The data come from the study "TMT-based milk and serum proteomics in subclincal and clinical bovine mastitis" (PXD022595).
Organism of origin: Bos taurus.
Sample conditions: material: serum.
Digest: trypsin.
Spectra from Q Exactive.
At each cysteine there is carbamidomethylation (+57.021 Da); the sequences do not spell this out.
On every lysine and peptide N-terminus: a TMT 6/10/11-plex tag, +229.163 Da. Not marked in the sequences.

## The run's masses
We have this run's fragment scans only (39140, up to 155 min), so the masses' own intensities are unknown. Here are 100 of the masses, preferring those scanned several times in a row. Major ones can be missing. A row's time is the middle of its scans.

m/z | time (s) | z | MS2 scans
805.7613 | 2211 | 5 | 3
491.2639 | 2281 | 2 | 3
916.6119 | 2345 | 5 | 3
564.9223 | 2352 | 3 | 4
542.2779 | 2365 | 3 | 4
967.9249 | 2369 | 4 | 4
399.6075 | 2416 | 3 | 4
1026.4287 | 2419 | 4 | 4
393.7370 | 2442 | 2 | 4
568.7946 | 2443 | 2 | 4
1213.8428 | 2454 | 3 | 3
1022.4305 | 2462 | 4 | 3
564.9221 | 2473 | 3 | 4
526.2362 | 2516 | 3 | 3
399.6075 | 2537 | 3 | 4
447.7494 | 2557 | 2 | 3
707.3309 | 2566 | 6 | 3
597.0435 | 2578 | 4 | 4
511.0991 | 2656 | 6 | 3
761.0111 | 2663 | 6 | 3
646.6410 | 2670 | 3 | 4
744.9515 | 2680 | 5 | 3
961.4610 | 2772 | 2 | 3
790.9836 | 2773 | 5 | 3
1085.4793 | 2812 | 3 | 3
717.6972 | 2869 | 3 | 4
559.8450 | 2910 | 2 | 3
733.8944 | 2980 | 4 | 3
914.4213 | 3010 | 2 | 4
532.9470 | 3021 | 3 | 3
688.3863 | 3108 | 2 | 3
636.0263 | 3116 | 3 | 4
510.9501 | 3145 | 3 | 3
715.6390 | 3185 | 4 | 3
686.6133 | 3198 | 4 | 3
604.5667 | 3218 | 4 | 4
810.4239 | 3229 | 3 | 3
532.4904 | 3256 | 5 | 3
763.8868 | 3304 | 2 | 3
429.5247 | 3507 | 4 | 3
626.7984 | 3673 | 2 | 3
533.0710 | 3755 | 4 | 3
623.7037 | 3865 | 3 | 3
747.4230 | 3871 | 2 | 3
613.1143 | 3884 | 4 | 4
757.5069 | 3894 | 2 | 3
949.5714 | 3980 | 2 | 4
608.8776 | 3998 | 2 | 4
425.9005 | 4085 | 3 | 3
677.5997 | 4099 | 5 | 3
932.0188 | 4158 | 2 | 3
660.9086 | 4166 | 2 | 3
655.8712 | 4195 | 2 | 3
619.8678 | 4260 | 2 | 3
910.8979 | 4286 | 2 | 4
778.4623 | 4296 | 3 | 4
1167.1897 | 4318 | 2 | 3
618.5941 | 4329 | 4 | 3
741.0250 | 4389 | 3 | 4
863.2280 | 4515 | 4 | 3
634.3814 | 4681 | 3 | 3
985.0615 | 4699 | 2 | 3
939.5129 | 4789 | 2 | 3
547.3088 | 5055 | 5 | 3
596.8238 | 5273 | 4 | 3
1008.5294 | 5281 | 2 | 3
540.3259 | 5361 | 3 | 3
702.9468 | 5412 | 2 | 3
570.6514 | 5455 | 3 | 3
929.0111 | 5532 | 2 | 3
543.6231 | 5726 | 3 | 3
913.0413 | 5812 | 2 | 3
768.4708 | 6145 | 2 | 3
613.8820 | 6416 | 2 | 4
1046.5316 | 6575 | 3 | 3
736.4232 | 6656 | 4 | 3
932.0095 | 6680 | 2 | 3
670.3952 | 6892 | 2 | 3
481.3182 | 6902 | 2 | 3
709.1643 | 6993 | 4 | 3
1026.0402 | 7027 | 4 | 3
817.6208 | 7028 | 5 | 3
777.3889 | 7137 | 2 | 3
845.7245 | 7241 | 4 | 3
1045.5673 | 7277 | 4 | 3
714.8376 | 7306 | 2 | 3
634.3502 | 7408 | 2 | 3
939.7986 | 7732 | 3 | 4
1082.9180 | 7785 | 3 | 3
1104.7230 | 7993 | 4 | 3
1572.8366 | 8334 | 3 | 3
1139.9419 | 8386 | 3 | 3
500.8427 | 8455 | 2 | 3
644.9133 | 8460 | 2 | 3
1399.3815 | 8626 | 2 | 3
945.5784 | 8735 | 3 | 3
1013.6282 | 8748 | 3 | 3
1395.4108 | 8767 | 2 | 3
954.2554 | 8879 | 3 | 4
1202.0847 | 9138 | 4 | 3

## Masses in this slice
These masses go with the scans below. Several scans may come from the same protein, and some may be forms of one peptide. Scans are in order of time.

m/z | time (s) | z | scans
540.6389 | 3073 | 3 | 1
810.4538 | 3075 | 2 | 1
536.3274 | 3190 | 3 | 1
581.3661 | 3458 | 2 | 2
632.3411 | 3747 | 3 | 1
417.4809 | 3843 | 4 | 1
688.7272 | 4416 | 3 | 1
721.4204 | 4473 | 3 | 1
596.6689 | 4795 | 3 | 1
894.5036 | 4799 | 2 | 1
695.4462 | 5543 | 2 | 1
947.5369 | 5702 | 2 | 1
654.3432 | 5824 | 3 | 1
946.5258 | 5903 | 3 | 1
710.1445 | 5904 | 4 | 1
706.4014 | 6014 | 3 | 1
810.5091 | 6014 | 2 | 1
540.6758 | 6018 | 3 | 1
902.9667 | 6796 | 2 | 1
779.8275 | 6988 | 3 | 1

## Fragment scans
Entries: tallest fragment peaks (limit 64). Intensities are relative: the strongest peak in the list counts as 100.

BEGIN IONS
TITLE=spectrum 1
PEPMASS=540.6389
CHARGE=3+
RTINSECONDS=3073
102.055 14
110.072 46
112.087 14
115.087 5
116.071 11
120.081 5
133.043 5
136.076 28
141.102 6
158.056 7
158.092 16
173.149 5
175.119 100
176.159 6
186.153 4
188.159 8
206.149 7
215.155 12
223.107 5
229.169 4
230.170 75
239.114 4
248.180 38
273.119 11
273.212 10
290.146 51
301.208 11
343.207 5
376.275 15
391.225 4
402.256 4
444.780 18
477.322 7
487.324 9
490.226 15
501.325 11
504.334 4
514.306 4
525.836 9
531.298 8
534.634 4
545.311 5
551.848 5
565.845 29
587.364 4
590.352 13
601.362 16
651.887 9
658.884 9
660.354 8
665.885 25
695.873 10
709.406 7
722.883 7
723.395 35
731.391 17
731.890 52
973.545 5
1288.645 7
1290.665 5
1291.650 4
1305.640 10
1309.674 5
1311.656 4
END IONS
Ions assigned:
175.119  y1 +R
290.146  y2 +D
490.226  y4 +AE
545.311  y7(2+) +KLE
660.354  y9(2+) +TE
301.208  b1 +A
402.256  b2 +T
531.298  b3 +E
444.780  b4(2+) +K
501.325  b5(2+) +L
565.845  b6(2+) +E
601.362  b7(2+) +A
665.885  b8(2+) +E
723.395  b9(2+) +D
158.092  y1-NH3
273.119  y2-NH3
273.212  a1
534.634  precursor-H2O(3+)
102.055  immonium E
112.087  immonium R-NH3
230.170  whole tag
Putative peptide: ATEKLEAEDR
Reliability: firm
Other candidates: none found
Source protein: Angiotensinogen (AGT, P01017)

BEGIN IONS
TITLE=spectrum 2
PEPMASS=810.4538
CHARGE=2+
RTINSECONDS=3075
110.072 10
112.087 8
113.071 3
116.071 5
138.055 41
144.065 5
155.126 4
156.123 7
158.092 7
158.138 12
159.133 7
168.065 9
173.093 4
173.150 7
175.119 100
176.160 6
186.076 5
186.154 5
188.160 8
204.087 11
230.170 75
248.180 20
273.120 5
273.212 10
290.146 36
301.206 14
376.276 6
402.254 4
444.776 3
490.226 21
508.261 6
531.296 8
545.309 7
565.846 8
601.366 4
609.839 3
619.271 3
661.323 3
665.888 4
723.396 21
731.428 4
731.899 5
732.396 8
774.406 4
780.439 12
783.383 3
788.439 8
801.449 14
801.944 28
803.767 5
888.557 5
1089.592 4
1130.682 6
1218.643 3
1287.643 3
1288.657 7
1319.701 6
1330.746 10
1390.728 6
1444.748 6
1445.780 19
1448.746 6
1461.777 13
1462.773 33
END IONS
The same neutral mass as scan 1, at another charge and at about the same time. Recurring here: scan 1's b6(2+), b7(2+), b8(2+), b9(2+), y1, y2, y4 and y7(2+).
Ions assigned:
175.119  y1 +R
290.146  y2 +D
490.226  y4 +AE
619.271  y5 +E
545.309  y7(2+) +KL
1218.643  y8 +E
609.839  y8(2+)
1319.701  y9 +T
301.206  b1 +A
402.254  b2 +T
531.296  b3 +E
888.557  b4 +K
1130.682  b6 +LE
565.846  b6(2+)
601.366  b7(2+) +A
1330.746  b8 +E
665.888  b8(2+)
1445.780  b9 +D
723.396  b9(2+)
158.092  y1-NH3
273.120  y2-NH3
273.212  a1
801.449  precursor-H2O(2+)
801.944  precursor-NH3(2+)
112.087  immonium R-NH3
230.170  whole tag
Putative peptide: ATEKLEAEDR
Reliability: firm
Other candidates: none found
Source protein: Angiotensinogen (AGT, P01017)

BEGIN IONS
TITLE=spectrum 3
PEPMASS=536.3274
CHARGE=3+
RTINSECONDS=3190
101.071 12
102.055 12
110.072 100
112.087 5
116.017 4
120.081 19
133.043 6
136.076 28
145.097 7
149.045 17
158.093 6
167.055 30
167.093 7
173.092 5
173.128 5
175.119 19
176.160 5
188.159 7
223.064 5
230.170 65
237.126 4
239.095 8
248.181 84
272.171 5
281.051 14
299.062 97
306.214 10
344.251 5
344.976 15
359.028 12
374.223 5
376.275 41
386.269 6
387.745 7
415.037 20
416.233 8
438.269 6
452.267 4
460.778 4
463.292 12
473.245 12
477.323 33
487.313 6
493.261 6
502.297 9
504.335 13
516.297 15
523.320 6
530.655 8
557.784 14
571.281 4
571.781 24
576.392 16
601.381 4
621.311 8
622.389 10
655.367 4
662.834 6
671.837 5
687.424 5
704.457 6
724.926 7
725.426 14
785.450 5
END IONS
Ions assigned:
376.275  y1 +K
477.323  y2 +T
576.392  y3 +V
704.457  y4 +Q
386.269  b1 +R
452.267  b6(2+)
516.297  b7(2+) +Q
687.424  y4-NH3
523.320  b3-NH3
622.389  b4-NH3
785.450  b5-NH3
530.655  precursor-NH3(3+)
101.071  immonium Q
112.087  immonium R-NH3
136.076  immonium Y
230.170  whole tag
Putative peptide: RPGVYTQVTK
Reliability: firm
Other candidates: none found
Source protein: Factor VII-activating protease (HABP2, Q5E9Z2)

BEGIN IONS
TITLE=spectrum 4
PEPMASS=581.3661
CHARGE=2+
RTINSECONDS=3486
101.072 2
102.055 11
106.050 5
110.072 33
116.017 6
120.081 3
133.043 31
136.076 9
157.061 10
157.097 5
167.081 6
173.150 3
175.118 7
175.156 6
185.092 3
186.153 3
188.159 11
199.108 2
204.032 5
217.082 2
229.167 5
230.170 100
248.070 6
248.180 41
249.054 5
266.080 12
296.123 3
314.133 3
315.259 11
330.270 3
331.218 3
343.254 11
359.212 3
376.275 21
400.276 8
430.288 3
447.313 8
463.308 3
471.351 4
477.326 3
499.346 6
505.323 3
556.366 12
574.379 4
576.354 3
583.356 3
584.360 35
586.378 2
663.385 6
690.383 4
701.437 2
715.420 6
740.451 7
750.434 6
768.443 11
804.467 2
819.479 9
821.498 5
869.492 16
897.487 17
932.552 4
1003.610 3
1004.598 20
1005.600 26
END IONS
Ions assigned:
376.275  y1 +K
447.313  y2 +A
576.354  y3 +E
663.385  y4 +S
819.479  y6 +GV
343.254  b1 +L
400.276  b2 +G
499.346  b3 +V
586.378  b4 +S
715.420  b5 +E
430.288  y2-NH3
768.443  b6-H2O
315.259  a1
471.351  a3
102.055  immonium E
230.170  whole tag
Putative peptide: LGVSEAK
Reliability: firm
Other candidates: none found
Source protein: Complement component C8 beta chain (C8B, A0AAA9TJ14)

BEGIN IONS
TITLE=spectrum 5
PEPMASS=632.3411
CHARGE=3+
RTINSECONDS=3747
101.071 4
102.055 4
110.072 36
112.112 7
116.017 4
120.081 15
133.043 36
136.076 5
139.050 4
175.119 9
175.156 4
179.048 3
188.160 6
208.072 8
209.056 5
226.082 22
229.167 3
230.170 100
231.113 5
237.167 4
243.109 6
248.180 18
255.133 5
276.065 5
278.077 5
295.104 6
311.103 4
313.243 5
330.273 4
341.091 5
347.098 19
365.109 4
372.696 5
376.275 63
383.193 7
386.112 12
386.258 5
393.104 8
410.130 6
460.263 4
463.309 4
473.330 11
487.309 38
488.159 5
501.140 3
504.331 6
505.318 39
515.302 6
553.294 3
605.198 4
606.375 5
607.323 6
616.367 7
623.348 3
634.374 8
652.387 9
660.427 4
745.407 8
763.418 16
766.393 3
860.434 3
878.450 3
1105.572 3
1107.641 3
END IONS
Ions assigned:
376.275  y1 +K
504.331  y2 +Q
660.427  y4 +GV
460.263  b2 +TE
607.323  b3 +F
372.696  b4(2+) +H
487.309  y2-NH3
101.071  immonium Q
102.055  immonium E
110.072  immonium H
120.081  immonium F
230.170  whole tag
Putative peptide: TEFHEQSFGVQK
Reliability: firm
Other candidates: none found
Source protein: Factor VII-activating protease (HABP2, Q5E9Z2)

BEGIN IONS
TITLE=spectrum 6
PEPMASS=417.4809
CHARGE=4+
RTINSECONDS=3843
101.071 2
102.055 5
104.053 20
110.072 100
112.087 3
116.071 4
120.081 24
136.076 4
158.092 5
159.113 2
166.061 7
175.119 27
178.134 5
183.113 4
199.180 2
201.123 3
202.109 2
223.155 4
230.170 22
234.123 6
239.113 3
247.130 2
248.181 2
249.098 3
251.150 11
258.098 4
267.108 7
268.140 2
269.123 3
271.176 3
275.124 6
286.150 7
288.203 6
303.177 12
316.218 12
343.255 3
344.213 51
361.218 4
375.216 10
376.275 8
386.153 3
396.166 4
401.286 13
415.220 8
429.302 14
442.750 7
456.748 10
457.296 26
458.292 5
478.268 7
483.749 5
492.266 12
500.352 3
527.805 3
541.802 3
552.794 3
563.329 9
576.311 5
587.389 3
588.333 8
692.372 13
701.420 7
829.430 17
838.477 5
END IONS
Ions assigned:
175.119  y1 +R
303.177  y2 +Q
563.329  y4 +FL
692.372  y5 +E
829.430  y6 +H
415.220  y6(2+)
483.749  y7(2+) +H
344.213  b1 +N
457.296  b2 +L
588.333  b3 +M
701.420  b4 +L
838.477  b5 +H
552.794  b7(2+) +HE
158.092  y1-NH3
286.150  y2-NH3
316.218  a1
429.302  a2
223.155  internal-LH-CO
239.113  internal-HE-CO
247.130  internal-HH-CO
249.098  internal-HE-H2O
251.150  internal-LH
267.108  internal-HE
275.124  internal-HH
101.071  immonium Q
102.055  immonium E
104.053  immonium M
110.072  immonium H
112.087  immonium R-NH3
120.081  immonium F
230.170  whole tag
Putative peptide: NLMLHHEFLQR
Reliability: firm
Other candidates: none found
Source protein: Complement component C8 beta chain (C8B, A0AAA9TJ14)

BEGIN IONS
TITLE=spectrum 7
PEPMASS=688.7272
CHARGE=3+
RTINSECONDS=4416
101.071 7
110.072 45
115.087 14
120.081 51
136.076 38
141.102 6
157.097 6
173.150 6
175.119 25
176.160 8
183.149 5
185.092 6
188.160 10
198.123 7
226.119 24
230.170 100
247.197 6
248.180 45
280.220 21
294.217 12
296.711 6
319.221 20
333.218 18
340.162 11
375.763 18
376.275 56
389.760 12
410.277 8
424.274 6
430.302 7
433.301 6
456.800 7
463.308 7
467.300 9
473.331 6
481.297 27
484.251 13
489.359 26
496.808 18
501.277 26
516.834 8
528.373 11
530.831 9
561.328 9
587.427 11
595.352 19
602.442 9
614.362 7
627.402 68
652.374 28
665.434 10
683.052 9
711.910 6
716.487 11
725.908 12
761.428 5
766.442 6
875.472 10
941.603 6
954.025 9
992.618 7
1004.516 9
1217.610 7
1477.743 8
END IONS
Ions assigned:
175.119  y1 +R
501.277  y4 +PQT
614.362  y5 +I
761.428  y6 +F
875.472  y7 +N
1004.516  y8 +E
1477.743  y12
587.427  b1 +K
294.217  b1(2+)
424.274  b3(2+) +PY
481.297  b4(2+) +N
530.831  b5(2+) +V
595.352  b6(2+) +E
652.374  b7(2+) +N
725.908  b8(2+) +F
484.251  y4-NH3
683.052  precursor-NH3(3+)
101.071  immonium Q
120.081  immonium F
136.076  immonium Y
230.170  whole tag
Putative peptide: KPYNVENFIPQTR
Reliability: firm
Other candidates: none found
Source protein: Complement component C8 beta chain (C8B, A0AAA9TJ14)

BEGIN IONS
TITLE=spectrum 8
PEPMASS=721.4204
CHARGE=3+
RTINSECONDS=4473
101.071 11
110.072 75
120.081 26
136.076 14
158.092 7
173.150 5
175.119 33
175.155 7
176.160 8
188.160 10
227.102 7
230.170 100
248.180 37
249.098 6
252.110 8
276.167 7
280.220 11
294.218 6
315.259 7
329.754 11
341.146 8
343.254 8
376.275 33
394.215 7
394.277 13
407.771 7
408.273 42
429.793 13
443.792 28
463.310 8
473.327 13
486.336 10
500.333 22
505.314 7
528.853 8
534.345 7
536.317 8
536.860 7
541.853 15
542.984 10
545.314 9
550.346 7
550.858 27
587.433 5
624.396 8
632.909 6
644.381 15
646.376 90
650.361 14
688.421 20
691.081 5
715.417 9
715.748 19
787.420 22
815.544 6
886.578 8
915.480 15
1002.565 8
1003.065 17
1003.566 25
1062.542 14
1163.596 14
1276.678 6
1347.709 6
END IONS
Ions assigned:
175.119  y1 +R
276.167  y2 +T
536.317  y4 +FL
650.361  y5 +N
787.420  y6 +H
394.215  y6(2+)
915.480  y7 +Q
1062.542  y8 +F
1163.596  y9 +T
1276.678  y10 +L
1347.709  y11 +A
587.433  b1 +K
294.218  b1(2+)
815.544  b3 +VE
408.273  b3(2+)
886.578  b4 +A
443.792  b4(2+)
500.333  b5(2+) +L
550.858  b6(2+) +T
624.396  b7(2+) +F
688.421  b8(2+) +Q
158.092  y1-NH3
541.853  b6-H2O(2+)
715.417  precursor-H2O(3+)
715.748  precursor-NH3(3+)
252.110  internal-HN
101.071  immonium Q
110.072  immonium H
120.081  immonium F
230.170  whole tag
Putative peptide: KVEALTFQHNFLTR
Reliability: firm
Other candidates: none found
Source protein: Angiotensinogen (AGT, P01017)

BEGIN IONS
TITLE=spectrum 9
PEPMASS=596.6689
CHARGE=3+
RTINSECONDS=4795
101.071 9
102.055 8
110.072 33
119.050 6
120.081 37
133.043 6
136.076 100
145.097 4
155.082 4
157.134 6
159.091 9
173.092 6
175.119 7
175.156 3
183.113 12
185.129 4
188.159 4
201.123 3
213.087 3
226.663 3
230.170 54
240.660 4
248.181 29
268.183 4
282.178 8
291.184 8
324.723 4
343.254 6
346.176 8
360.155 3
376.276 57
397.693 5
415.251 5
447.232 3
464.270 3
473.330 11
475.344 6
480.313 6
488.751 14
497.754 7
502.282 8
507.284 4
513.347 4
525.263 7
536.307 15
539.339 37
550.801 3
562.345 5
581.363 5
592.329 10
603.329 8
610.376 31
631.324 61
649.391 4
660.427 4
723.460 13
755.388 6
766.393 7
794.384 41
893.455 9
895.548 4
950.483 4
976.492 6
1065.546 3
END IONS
Ions assigned:
376.276  y1 +K
539.339  y2 +Y
610.376  y3 +A
723.460  y4 +L
895.548  y6 +TA
415.251  b3 +GGA
502.282  b4 +S
631.324  b5 +E
794.384  b6 +Y
893.455  b7 +V
1065.546  b9 +TA
976.492  b8-H2O
603.329  a5
766.393  a6
145.097  internal-TA-CO
155.082  internal-TA-H2O
157.134  internal-AL-CO
173.092  internal-TA
183.113  internal-VT-H2O
185.129  internal-AL
201.123  internal-VT
102.055  immonium E
136.076  immonium Y
230.170  whole tag
Putative peptide: GGASEYVTALAYK
Reliability: firm
Other candidates: none found
Source protein: Complement component C8 beta chain (C8B, A0AAA9TJ14)

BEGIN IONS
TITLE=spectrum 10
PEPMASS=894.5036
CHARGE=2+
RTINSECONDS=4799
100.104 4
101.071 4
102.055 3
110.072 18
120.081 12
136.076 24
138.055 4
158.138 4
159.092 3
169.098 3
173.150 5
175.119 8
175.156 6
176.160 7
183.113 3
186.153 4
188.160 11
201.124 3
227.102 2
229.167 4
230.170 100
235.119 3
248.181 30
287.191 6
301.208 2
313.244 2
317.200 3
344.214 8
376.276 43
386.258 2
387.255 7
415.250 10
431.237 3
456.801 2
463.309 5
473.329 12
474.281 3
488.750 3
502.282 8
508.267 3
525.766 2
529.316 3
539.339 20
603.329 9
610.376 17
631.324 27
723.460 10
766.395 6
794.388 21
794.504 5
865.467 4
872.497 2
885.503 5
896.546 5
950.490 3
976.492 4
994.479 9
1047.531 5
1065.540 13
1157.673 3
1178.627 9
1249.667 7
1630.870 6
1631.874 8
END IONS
Same neutral mass as scan 9, at another charge and at about the same time. Recurring here: that scan's b4, b5, b6, b9, y1, y2, y3 and y4.
Ions assigned:
376.276  y1 +K
539.339  y2 +Y
610.376  y3 +A
723.460  y4 +L
794.504  y5 +A
1157.673  y8 +YVT
287.191  b1 +G
344.214  b2 +G
415.250  b3 +A
502.282  b4 +S
631.324  b5 +E
794.388  b6 +Y
1065.540  b9 +VTA
1178.627  b10 +L
1249.667  b11 +A
976.492  b8-H2O
1047.531  b9-H2O
387.255  a3
603.329  a5
766.395  a6
885.503  precursor-H2O(2+)
183.113  internal-VT-H2O
201.124  internal-VT
102.055  immonium E
136.076  immonium Y
230.170  whole tag
Putative peptide: GGASEYVTALAYK
Reliability: firm
Other candidates: none found
Source protein: Complement component C8 beta chain (C8B, A0AAA9TJ14)

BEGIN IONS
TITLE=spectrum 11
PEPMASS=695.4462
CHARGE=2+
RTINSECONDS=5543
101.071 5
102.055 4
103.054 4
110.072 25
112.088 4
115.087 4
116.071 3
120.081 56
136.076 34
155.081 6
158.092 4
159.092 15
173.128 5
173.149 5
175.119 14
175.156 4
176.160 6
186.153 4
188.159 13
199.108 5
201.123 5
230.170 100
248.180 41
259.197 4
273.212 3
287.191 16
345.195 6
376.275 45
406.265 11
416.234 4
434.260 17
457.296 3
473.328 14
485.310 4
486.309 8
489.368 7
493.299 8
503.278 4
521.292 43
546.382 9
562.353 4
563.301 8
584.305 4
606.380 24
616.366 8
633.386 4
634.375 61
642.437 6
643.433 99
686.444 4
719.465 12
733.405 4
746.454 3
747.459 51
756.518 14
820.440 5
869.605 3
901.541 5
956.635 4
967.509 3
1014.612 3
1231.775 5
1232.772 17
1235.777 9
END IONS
Ions assigned:
376.275  y1 +K
546.382  y3 +GL
643.433  y4 +P
756.518  y5 +L
869.605  y6 +L
956.635  y7 +S
287.191  b1 +G
434.260  b2 +F
521.292  b3 +S
634.375  b4 +L
747.459  b5 +L
901.541  b7 +PG
1014.612  b8 +L
503.278  b3-H2O
616.366  b4-H2O
259.197  a1
406.265  a2
493.299  a3
606.380  a4
719.465  a5
686.444  precursor-H2O(2+)
155.081  internal-PG
173.128  internal-SL-CO
201.123  internal-SL
120.081  immonium F
230.170  whole tag
Putative peptide: GFSLLPGLK
Reliability: firm
Other candidates: none found
Source protein: Angiotensinogen (AGT, P01017)

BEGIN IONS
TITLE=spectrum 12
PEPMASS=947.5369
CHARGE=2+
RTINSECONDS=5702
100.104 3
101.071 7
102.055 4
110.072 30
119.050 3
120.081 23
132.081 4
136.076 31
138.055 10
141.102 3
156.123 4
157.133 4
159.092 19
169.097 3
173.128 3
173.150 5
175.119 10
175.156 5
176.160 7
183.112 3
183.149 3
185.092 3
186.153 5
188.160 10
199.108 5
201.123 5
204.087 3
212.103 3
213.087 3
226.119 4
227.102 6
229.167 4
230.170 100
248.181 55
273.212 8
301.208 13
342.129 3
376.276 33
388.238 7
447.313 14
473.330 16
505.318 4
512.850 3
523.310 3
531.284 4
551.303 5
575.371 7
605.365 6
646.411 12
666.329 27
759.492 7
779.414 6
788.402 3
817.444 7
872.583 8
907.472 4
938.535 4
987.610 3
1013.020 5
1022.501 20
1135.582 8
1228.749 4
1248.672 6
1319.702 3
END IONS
Ions assigned:
376.276  y1 +K
447.313  y2 +A
575.371  y3 +Q
646.411  y4 +A
759.492  y5 +L
872.583  y6 +L
987.610  y7 +D
1228.749  y9 +LQ
301.208  b1 +A
388.238  b2 +S
551.303  b3 +Y
666.329  b4 +D
779.414  b5 +L
907.472  b6 +Q
1022.501  b7 +D
1135.582  b8 +L
1248.672  b9 +L
1319.702  b10 +A
273.212  a1
523.310  a3
938.535  precursor-H2O(2+)
101.071  immonium Q
136.076  immonium Y
230.170  whole tag
Putative peptide: ASYDLQDLLAQAK
Reliability: firm
Other candidates: none found
Source protein: Angiotensinogen (AGT, P01017)

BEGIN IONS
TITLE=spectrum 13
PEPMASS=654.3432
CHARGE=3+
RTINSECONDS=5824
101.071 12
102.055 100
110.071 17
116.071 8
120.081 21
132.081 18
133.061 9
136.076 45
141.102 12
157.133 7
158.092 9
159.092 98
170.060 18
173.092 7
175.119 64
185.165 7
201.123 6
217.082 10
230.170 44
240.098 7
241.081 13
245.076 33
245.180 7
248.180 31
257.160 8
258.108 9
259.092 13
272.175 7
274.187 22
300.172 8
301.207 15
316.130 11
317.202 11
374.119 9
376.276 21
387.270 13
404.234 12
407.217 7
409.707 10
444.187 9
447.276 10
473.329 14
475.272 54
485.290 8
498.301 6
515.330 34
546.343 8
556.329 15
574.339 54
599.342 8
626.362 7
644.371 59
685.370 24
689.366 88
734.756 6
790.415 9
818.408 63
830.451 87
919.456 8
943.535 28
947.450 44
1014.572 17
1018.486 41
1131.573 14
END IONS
Ions assigned:
175.119  y1 +R
274.187  y2 +V
387.270  y3 +L
515.330  y4 +Q
644.371  y5 +E
830.451  y6 +W
943.535  y7 +L
1014.572  y8 +A
317.202  b1 +S
404.234  b2 +S
475.272  b3 +A
574.339  b4 +V
689.366  b5 +D
818.408  b6 +E
947.450  b7 +E
1018.486  b8 +A
1131.573  b9 +L
158.092  y1-NH3
257.160  y2-NH3
498.301  y4-NH3
626.362  y5-H2O
407.217  y6-NH3(2+)
556.329  b4-H2O
447.276  a3
546.343  a4
790.415  a6
919.456  a7
217.082  internal-DE-CO
240.098  internal-EQ-H2O
241.081  internal-EE-H2O
245.076  internal-DE
258.108  internal-EQ
259.092  internal-EE
272.175  internal-LW-CO
300.172  internal-LW
316.130  internal-WE
374.119  internal-DEE
444.187  internal-WEQ
101.071  immonium Q
102.055  immonium E
159.092  immonium W
230.170  whole tag
Putative peptide: SSAVDEEALWEQLVR
Reliability: firm
Other candidates: none found
Source protein: Angiotensinogen (AGT, P01017)

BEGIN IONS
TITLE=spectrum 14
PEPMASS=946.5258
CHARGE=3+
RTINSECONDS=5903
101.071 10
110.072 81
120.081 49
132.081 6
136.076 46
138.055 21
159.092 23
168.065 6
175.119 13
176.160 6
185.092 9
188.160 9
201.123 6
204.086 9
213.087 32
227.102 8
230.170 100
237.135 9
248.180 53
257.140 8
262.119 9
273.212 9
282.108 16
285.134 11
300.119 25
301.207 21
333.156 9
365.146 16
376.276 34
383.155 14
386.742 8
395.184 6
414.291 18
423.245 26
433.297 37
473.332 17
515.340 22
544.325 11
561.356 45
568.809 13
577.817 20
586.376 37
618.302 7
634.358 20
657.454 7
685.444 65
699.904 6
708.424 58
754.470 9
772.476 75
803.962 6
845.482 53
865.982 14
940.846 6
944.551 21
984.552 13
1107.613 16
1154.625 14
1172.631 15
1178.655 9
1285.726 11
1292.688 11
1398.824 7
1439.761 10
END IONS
Ions assigned:
376.276  y1 +K
433.297  y2 +G
561.356  y3 +Q
708.424  y4 +F
845.482  y5 +H
423.245  y5(2+)
944.551  y6 +V
1107.613  y7 +Y
1178.655  y8 +A
1292.688  y9 +N
1439.761  y10 +F
301.207  b1 +A
414.291  b2 +L
515.340  b3 +T
586.376  b4 +A
685.444  b5 +V
772.476  b6 +S
984.552  b8 +PD
1172.631  b10 +ST
1285.726  b11 +L
544.325  y3-NH3
754.470  b6-H2O
1154.625  b10-H2O
273.212  a1
657.454  a5
940.846  precursor-NH3(3+)
185.092  internal-SP
213.087  internal-PD
237.135  internal-VH
257.140  internal-HF-CO
262.119  internal-FN
282.108  internal-SPD-H2O
285.134  internal-HF
300.119  internal-SPD
333.156  internal-FNA
101.071  immonium Q
110.072  immonium H
120.081  immonium F
136.076  immonium Y
230.170  whole tag
Putative peptide: ALTAVSPDSTLLFNAYVHFQGK
Reliability: firm
Other candidates: none found
Source protein: Angiotensinogen (AGT, P01017)

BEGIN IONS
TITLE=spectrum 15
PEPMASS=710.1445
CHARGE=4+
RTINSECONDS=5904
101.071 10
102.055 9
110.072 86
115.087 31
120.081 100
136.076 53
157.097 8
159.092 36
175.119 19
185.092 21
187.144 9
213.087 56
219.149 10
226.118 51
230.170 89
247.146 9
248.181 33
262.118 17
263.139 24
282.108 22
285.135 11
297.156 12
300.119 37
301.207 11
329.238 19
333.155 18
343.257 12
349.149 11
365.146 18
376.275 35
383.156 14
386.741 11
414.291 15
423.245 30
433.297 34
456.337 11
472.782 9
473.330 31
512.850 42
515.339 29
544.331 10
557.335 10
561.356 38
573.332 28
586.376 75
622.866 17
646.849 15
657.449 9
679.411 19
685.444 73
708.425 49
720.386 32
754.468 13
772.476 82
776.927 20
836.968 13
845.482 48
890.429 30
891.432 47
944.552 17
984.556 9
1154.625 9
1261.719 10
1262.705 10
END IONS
Same neutral mass as scan 14, in a different charge state and at about the same time. The peaks in common include that scan's b8, y1, y2, y3, y4, y5, y5(2+) and y6.
Ions assigned:
376.275  y1 +K
433.297  y2 +G
561.356  y3 +Q
708.425  y4 +F
845.482  y5 +H
423.245  y5(2+)
944.552  y6 +V
472.782  y6(2+)
646.849  y9(2+) +NAY
720.386  y10(2+) +F
776.927  y11(2+) +L
301.207  b1 +A
414.291  b2 +L
515.339  b3 +T
586.376  b4 +A
685.444  b5 +V
772.476  b6 +S
984.556  b8 +PD
544.331  y3-NH3
754.468  b6-H2O
1154.625  b10-H2O
657.449  a5
157.097  internal-SP-CO
185.092  internal-SP
213.087  internal-PD
262.118  internal-FN
263.139  internal-YV
282.108  internal-SPD-H2O
285.135  internal-HF
300.119  internal-SPD
333.155  internal-FNA
349.149  internal-NAY
101.071  immonium Q
110.072  immonium H
120.081  immonium F
136.076  immonium Y
230.170  whole tag
Putative peptide: ALTAVSPDSTLLFNAYVHFQGK
Reliability: firm
Other candidates: none found
Source protein: Angiotensinogen (AGT, P01017)

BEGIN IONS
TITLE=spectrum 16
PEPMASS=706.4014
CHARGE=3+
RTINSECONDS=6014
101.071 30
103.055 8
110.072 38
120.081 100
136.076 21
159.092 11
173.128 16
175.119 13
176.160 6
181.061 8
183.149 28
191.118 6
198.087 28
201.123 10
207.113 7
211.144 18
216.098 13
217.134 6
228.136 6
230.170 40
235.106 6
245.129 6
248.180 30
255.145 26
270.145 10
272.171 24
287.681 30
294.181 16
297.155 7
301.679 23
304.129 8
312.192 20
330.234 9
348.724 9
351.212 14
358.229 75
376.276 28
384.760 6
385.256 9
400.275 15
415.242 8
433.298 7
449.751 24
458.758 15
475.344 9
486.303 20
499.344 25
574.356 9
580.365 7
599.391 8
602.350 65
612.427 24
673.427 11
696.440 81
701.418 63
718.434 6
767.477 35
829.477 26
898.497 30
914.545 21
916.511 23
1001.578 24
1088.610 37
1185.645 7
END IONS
Ions assigned:
175.119  y1 +R
272.171  y2 +P
385.256  y3 +L
486.303  y4 +T
599.391  y5 +I
696.440  y6 +P
348.724  y6(2+)
767.477  y7 +A
914.545  y8 +F
1001.578  y9 +S
1088.610  y10 +S
358.229  b1 +Q
602.350  b3 +PF
701.418  b4 +V
829.477  b5 +Q
916.511  b6 +S
255.145  y2-NH3
898.497  b6-H2O
1185.645  b9-H2O
330.234  a1
574.356  a3
673.427  a4
173.128  internal-SL-CO
183.149  internal-PI-CO
198.087  internal-QS-H2O
201.123  internal-SL
207.113  internal-SF-CO
211.144  internal-PI
216.098  internal-QS
217.134  internal-PF-CO
228.136  internal-VQ
235.106  internal-SF
245.129  internal-PF
294.181  internal-PIT-H2O
312.192  internal-PIT
101.071  immonium Q
120.081  immonium F
230.170  whole tag
Putative peptide: QPFVQSLSSFAPITLPR
Reliability: firm
Other candidates: none found
Source protein: Angiotensinogen (AGT, P01017)

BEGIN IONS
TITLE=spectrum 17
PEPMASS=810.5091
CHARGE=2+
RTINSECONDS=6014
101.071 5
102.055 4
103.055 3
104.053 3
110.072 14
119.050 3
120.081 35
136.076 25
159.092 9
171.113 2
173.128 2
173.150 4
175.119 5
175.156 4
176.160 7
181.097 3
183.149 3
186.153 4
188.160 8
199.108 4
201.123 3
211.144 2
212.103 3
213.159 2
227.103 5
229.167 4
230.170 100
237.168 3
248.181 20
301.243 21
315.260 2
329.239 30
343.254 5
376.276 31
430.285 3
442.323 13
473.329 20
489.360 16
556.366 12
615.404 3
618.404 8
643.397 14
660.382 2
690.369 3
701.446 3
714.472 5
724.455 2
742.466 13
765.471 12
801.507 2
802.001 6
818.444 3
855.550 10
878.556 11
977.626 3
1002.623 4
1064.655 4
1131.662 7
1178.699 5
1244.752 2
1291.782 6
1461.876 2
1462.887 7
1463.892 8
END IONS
Ions assigned:
376.276  y1 +K
489.360  y2 +L
618.404  y3 +E
765.471  y4 +F
878.556  y5 +L
977.626  y6 +V
1064.655  y7 +S
1178.699  y8 +N
1291.782  y9 +L
329.239  b1 +V
442.323  b2 +L
556.366  b3 +N
643.397  b4 +S
742.466  b5 +V
855.550  b6 +L
1002.623  b7 +F
1131.662  b8 +E
1244.752  b9 +L
724.455  b5-H2O
301.243  a1
615.404  a4
714.472  a5
801.507  precursor-H2O(2+)
802.001  precursor-NH3(2+)
213.159  internal-VL
102.055  immonium E
120.081  immonium F
230.170  whole tag
Putative peptide: VLNSVLFELK
Reliability: firm
Other candidates: none found
Source protein: Angiotensinogen (AGT, P01017)

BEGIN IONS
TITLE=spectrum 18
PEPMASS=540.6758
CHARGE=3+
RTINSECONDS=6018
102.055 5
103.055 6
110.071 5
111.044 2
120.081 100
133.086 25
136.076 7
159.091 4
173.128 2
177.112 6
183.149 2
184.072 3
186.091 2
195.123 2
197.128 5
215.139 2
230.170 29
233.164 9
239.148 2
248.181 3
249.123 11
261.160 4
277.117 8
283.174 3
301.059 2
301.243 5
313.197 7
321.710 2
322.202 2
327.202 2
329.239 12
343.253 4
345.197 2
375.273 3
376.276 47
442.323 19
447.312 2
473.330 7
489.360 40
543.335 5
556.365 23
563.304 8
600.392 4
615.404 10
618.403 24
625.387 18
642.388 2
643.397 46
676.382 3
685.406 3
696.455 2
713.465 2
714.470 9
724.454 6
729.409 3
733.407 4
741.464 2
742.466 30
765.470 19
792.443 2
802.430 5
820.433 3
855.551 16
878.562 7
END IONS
Same neutral mass as scan 17, in a different charge state and at about the same time. Shared peaks include scan 17's b4, b5, b6, y1, y2, y3, y4 and y5.
Ions assigned:
376.276  y1 +K
489.360  y2 +L
618.403  y3 +E
765.470  y4 +F
878.562  y5 +L
329.239  b1 +V
442.323  b2 +L
556.365  b3 +N
643.397  b4 +S
742.466  b5 +V
855.551  b6 +L
600.392  y3-H2O
625.387  b4-H2O
724.454  b5-H2O
301.243  a1
615.404  a4
714.470  a5
233.164  internal-LF-CO
249.123  internal-FE-CO
261.160  internal-LF
277.117  internal-FE
102.055  immonium E
120.081  immonium F
230.170  whole tag
Putative peptide: VLNSVLFELK
Reliability: firm
Other candidates: none found
Source protein: Angiotensinogen (AGT, P01017)

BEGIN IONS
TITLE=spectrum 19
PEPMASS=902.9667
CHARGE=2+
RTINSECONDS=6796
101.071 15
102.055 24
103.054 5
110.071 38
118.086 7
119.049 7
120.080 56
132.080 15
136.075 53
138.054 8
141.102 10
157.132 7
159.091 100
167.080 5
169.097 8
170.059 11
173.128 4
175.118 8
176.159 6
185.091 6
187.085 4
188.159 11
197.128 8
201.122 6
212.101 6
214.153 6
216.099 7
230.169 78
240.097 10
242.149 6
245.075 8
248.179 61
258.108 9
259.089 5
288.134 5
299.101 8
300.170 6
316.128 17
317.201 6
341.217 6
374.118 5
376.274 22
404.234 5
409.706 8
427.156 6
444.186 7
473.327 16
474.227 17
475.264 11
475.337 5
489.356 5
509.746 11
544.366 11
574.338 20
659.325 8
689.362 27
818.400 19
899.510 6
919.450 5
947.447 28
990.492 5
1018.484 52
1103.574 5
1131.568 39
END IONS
Relative to scan 13, this peptide measures about 156.09 Da lighter. The peaks in common include scan 13's b2, b3, b4, b5, b6, b7, b8 and b9.
Ions assigned:
118.086  y1 +V
317.201  b1 +S
404.234  b2 +S
475.264  b3 +A
574.338  b4 +V
689.362  b5 +D
818.400  b6 +E
947.447  b7 +E
1018.484  b8 +A
1131.568  b9 +L
341.217  y3-H2O
919.450  a7
990.492  a8
1103.574  a9
374.118  internal-DEE
444.186  internal-WEQ
101.071  immonium Q
102.055  immonium E
159.091  immonium W
230.169  whole tag
Putative peptide: SSAVDEEALWEQLV
Reliability: firm
Other candidates: none found
Source protein: Angiotensinogen (AGT, P01017)

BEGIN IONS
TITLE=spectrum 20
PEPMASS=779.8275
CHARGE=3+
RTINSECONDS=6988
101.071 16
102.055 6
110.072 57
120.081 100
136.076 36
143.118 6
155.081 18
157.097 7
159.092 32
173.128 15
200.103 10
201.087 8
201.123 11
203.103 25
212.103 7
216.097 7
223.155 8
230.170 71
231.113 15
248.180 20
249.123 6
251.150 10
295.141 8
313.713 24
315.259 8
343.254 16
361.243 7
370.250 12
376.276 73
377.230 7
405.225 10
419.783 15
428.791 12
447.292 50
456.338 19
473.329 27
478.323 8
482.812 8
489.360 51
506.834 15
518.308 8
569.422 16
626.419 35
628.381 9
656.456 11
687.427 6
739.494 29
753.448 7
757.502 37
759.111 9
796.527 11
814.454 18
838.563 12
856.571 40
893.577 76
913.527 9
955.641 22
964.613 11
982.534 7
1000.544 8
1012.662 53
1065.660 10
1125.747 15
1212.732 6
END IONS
Ions assigned:
376.276  y1 +K
489.360  y2 +L
626.419  y3 +H
313.713  y3(2+)
796.527  y5 +GL
893.577  y6 +P
447.292  y6(2+)
964.613  y7 +A
482.812  y7(2+)
1065.660  y8 +T
1212.732  y9 +F
343.254  b1 +L
456.338  b2 +L
569.422  b3 +L
656.456  b4 +S
757.502  b5 +T
856.571  b6 +V
955.641  b7 +V
1012.662  b8 +G
1125.747  b9 +L
838.563  b6-H2O
315.259  a1
155.081  internal-PG
157.097  internal-VG
173.128  internal-LS-CO
201.123  internal-LS
223.155  internal-LH-CO
231.113  internal-FT-H2O
249.123  internal-FT
251.150  internal-LH
405.225  internal-PGLH
518.308  internal-PGLHL
110.072  immonium H
120.081  immonium F
230.170  whole tag
Putative peptide: LLLSTVVGLFTAPGLHLK
Reliability: firm
Other candidates: none found
Source protein: Angiotensinogen (AGT, P01017)

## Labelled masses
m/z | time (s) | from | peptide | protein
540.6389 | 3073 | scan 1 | ATEKLEAEDR | AGT
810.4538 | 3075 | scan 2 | ATEKLEAEDR | AGT
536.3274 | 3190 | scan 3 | RPGVYTQVTK | HABP2
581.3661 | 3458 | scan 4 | LGVSEAK | C8B
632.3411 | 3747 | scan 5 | TEFHEQSFGVQK | HABP2
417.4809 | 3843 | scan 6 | NLMLHHEFLQR | C8B
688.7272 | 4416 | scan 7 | KPYNVENFIPQTR | C8B
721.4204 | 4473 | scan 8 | KVEALTFQHNFLTR | AGT
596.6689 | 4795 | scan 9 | GGASEYVTALAYK | C8B
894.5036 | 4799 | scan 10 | GGASEYVTALAYK | C8B
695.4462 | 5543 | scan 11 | GFSLLPGLK | AGT
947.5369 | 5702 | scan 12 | ASYDLQDLLAQAK | AGT
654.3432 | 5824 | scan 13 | SSAVDEEALWEQLVR | AGT
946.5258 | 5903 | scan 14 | ALTAVSPDSTLLFNAYVHFQGK | AGT
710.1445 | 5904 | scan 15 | ALTAVSPDSTLLFNAYVHFQGK | AGT
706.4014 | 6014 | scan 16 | QPFVQSLSSFAPITLPR | AGT
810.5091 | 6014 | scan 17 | VLNSVLFELK | AGT
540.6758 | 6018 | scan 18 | VLNSVLFELK | AGT
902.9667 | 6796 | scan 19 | SSAVDEEALWEQLV | AGT
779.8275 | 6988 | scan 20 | LLLSTVVGLFTAPGLHLK | AGT

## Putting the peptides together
- Scans 1, 2, 8, 11, 12, 13, 14, 15, 16, 17, 18, 19 and 20: 10 peptides of Angiotensinogen (AGT, P01017). These scans cover residues 67-91, 193-227, 257-278, 281-289, 346-359, 379-391 and 415-424 of its 476 residues.
- Scans 3 and 5: 2 peptides of Factor VII-activating protease (HABP2, Q5E9Z2). These scans cover residues 381-392 and 534-543 of its 558 residues.
- Scans 4, 6, 7, 9 and 10: 4 peptides of Complement component C8 beta chain (C8B, A0AAA9TJ14). These scans cover residues 212-224, 310-320, 396-402 and 429-441 of its 590 residues.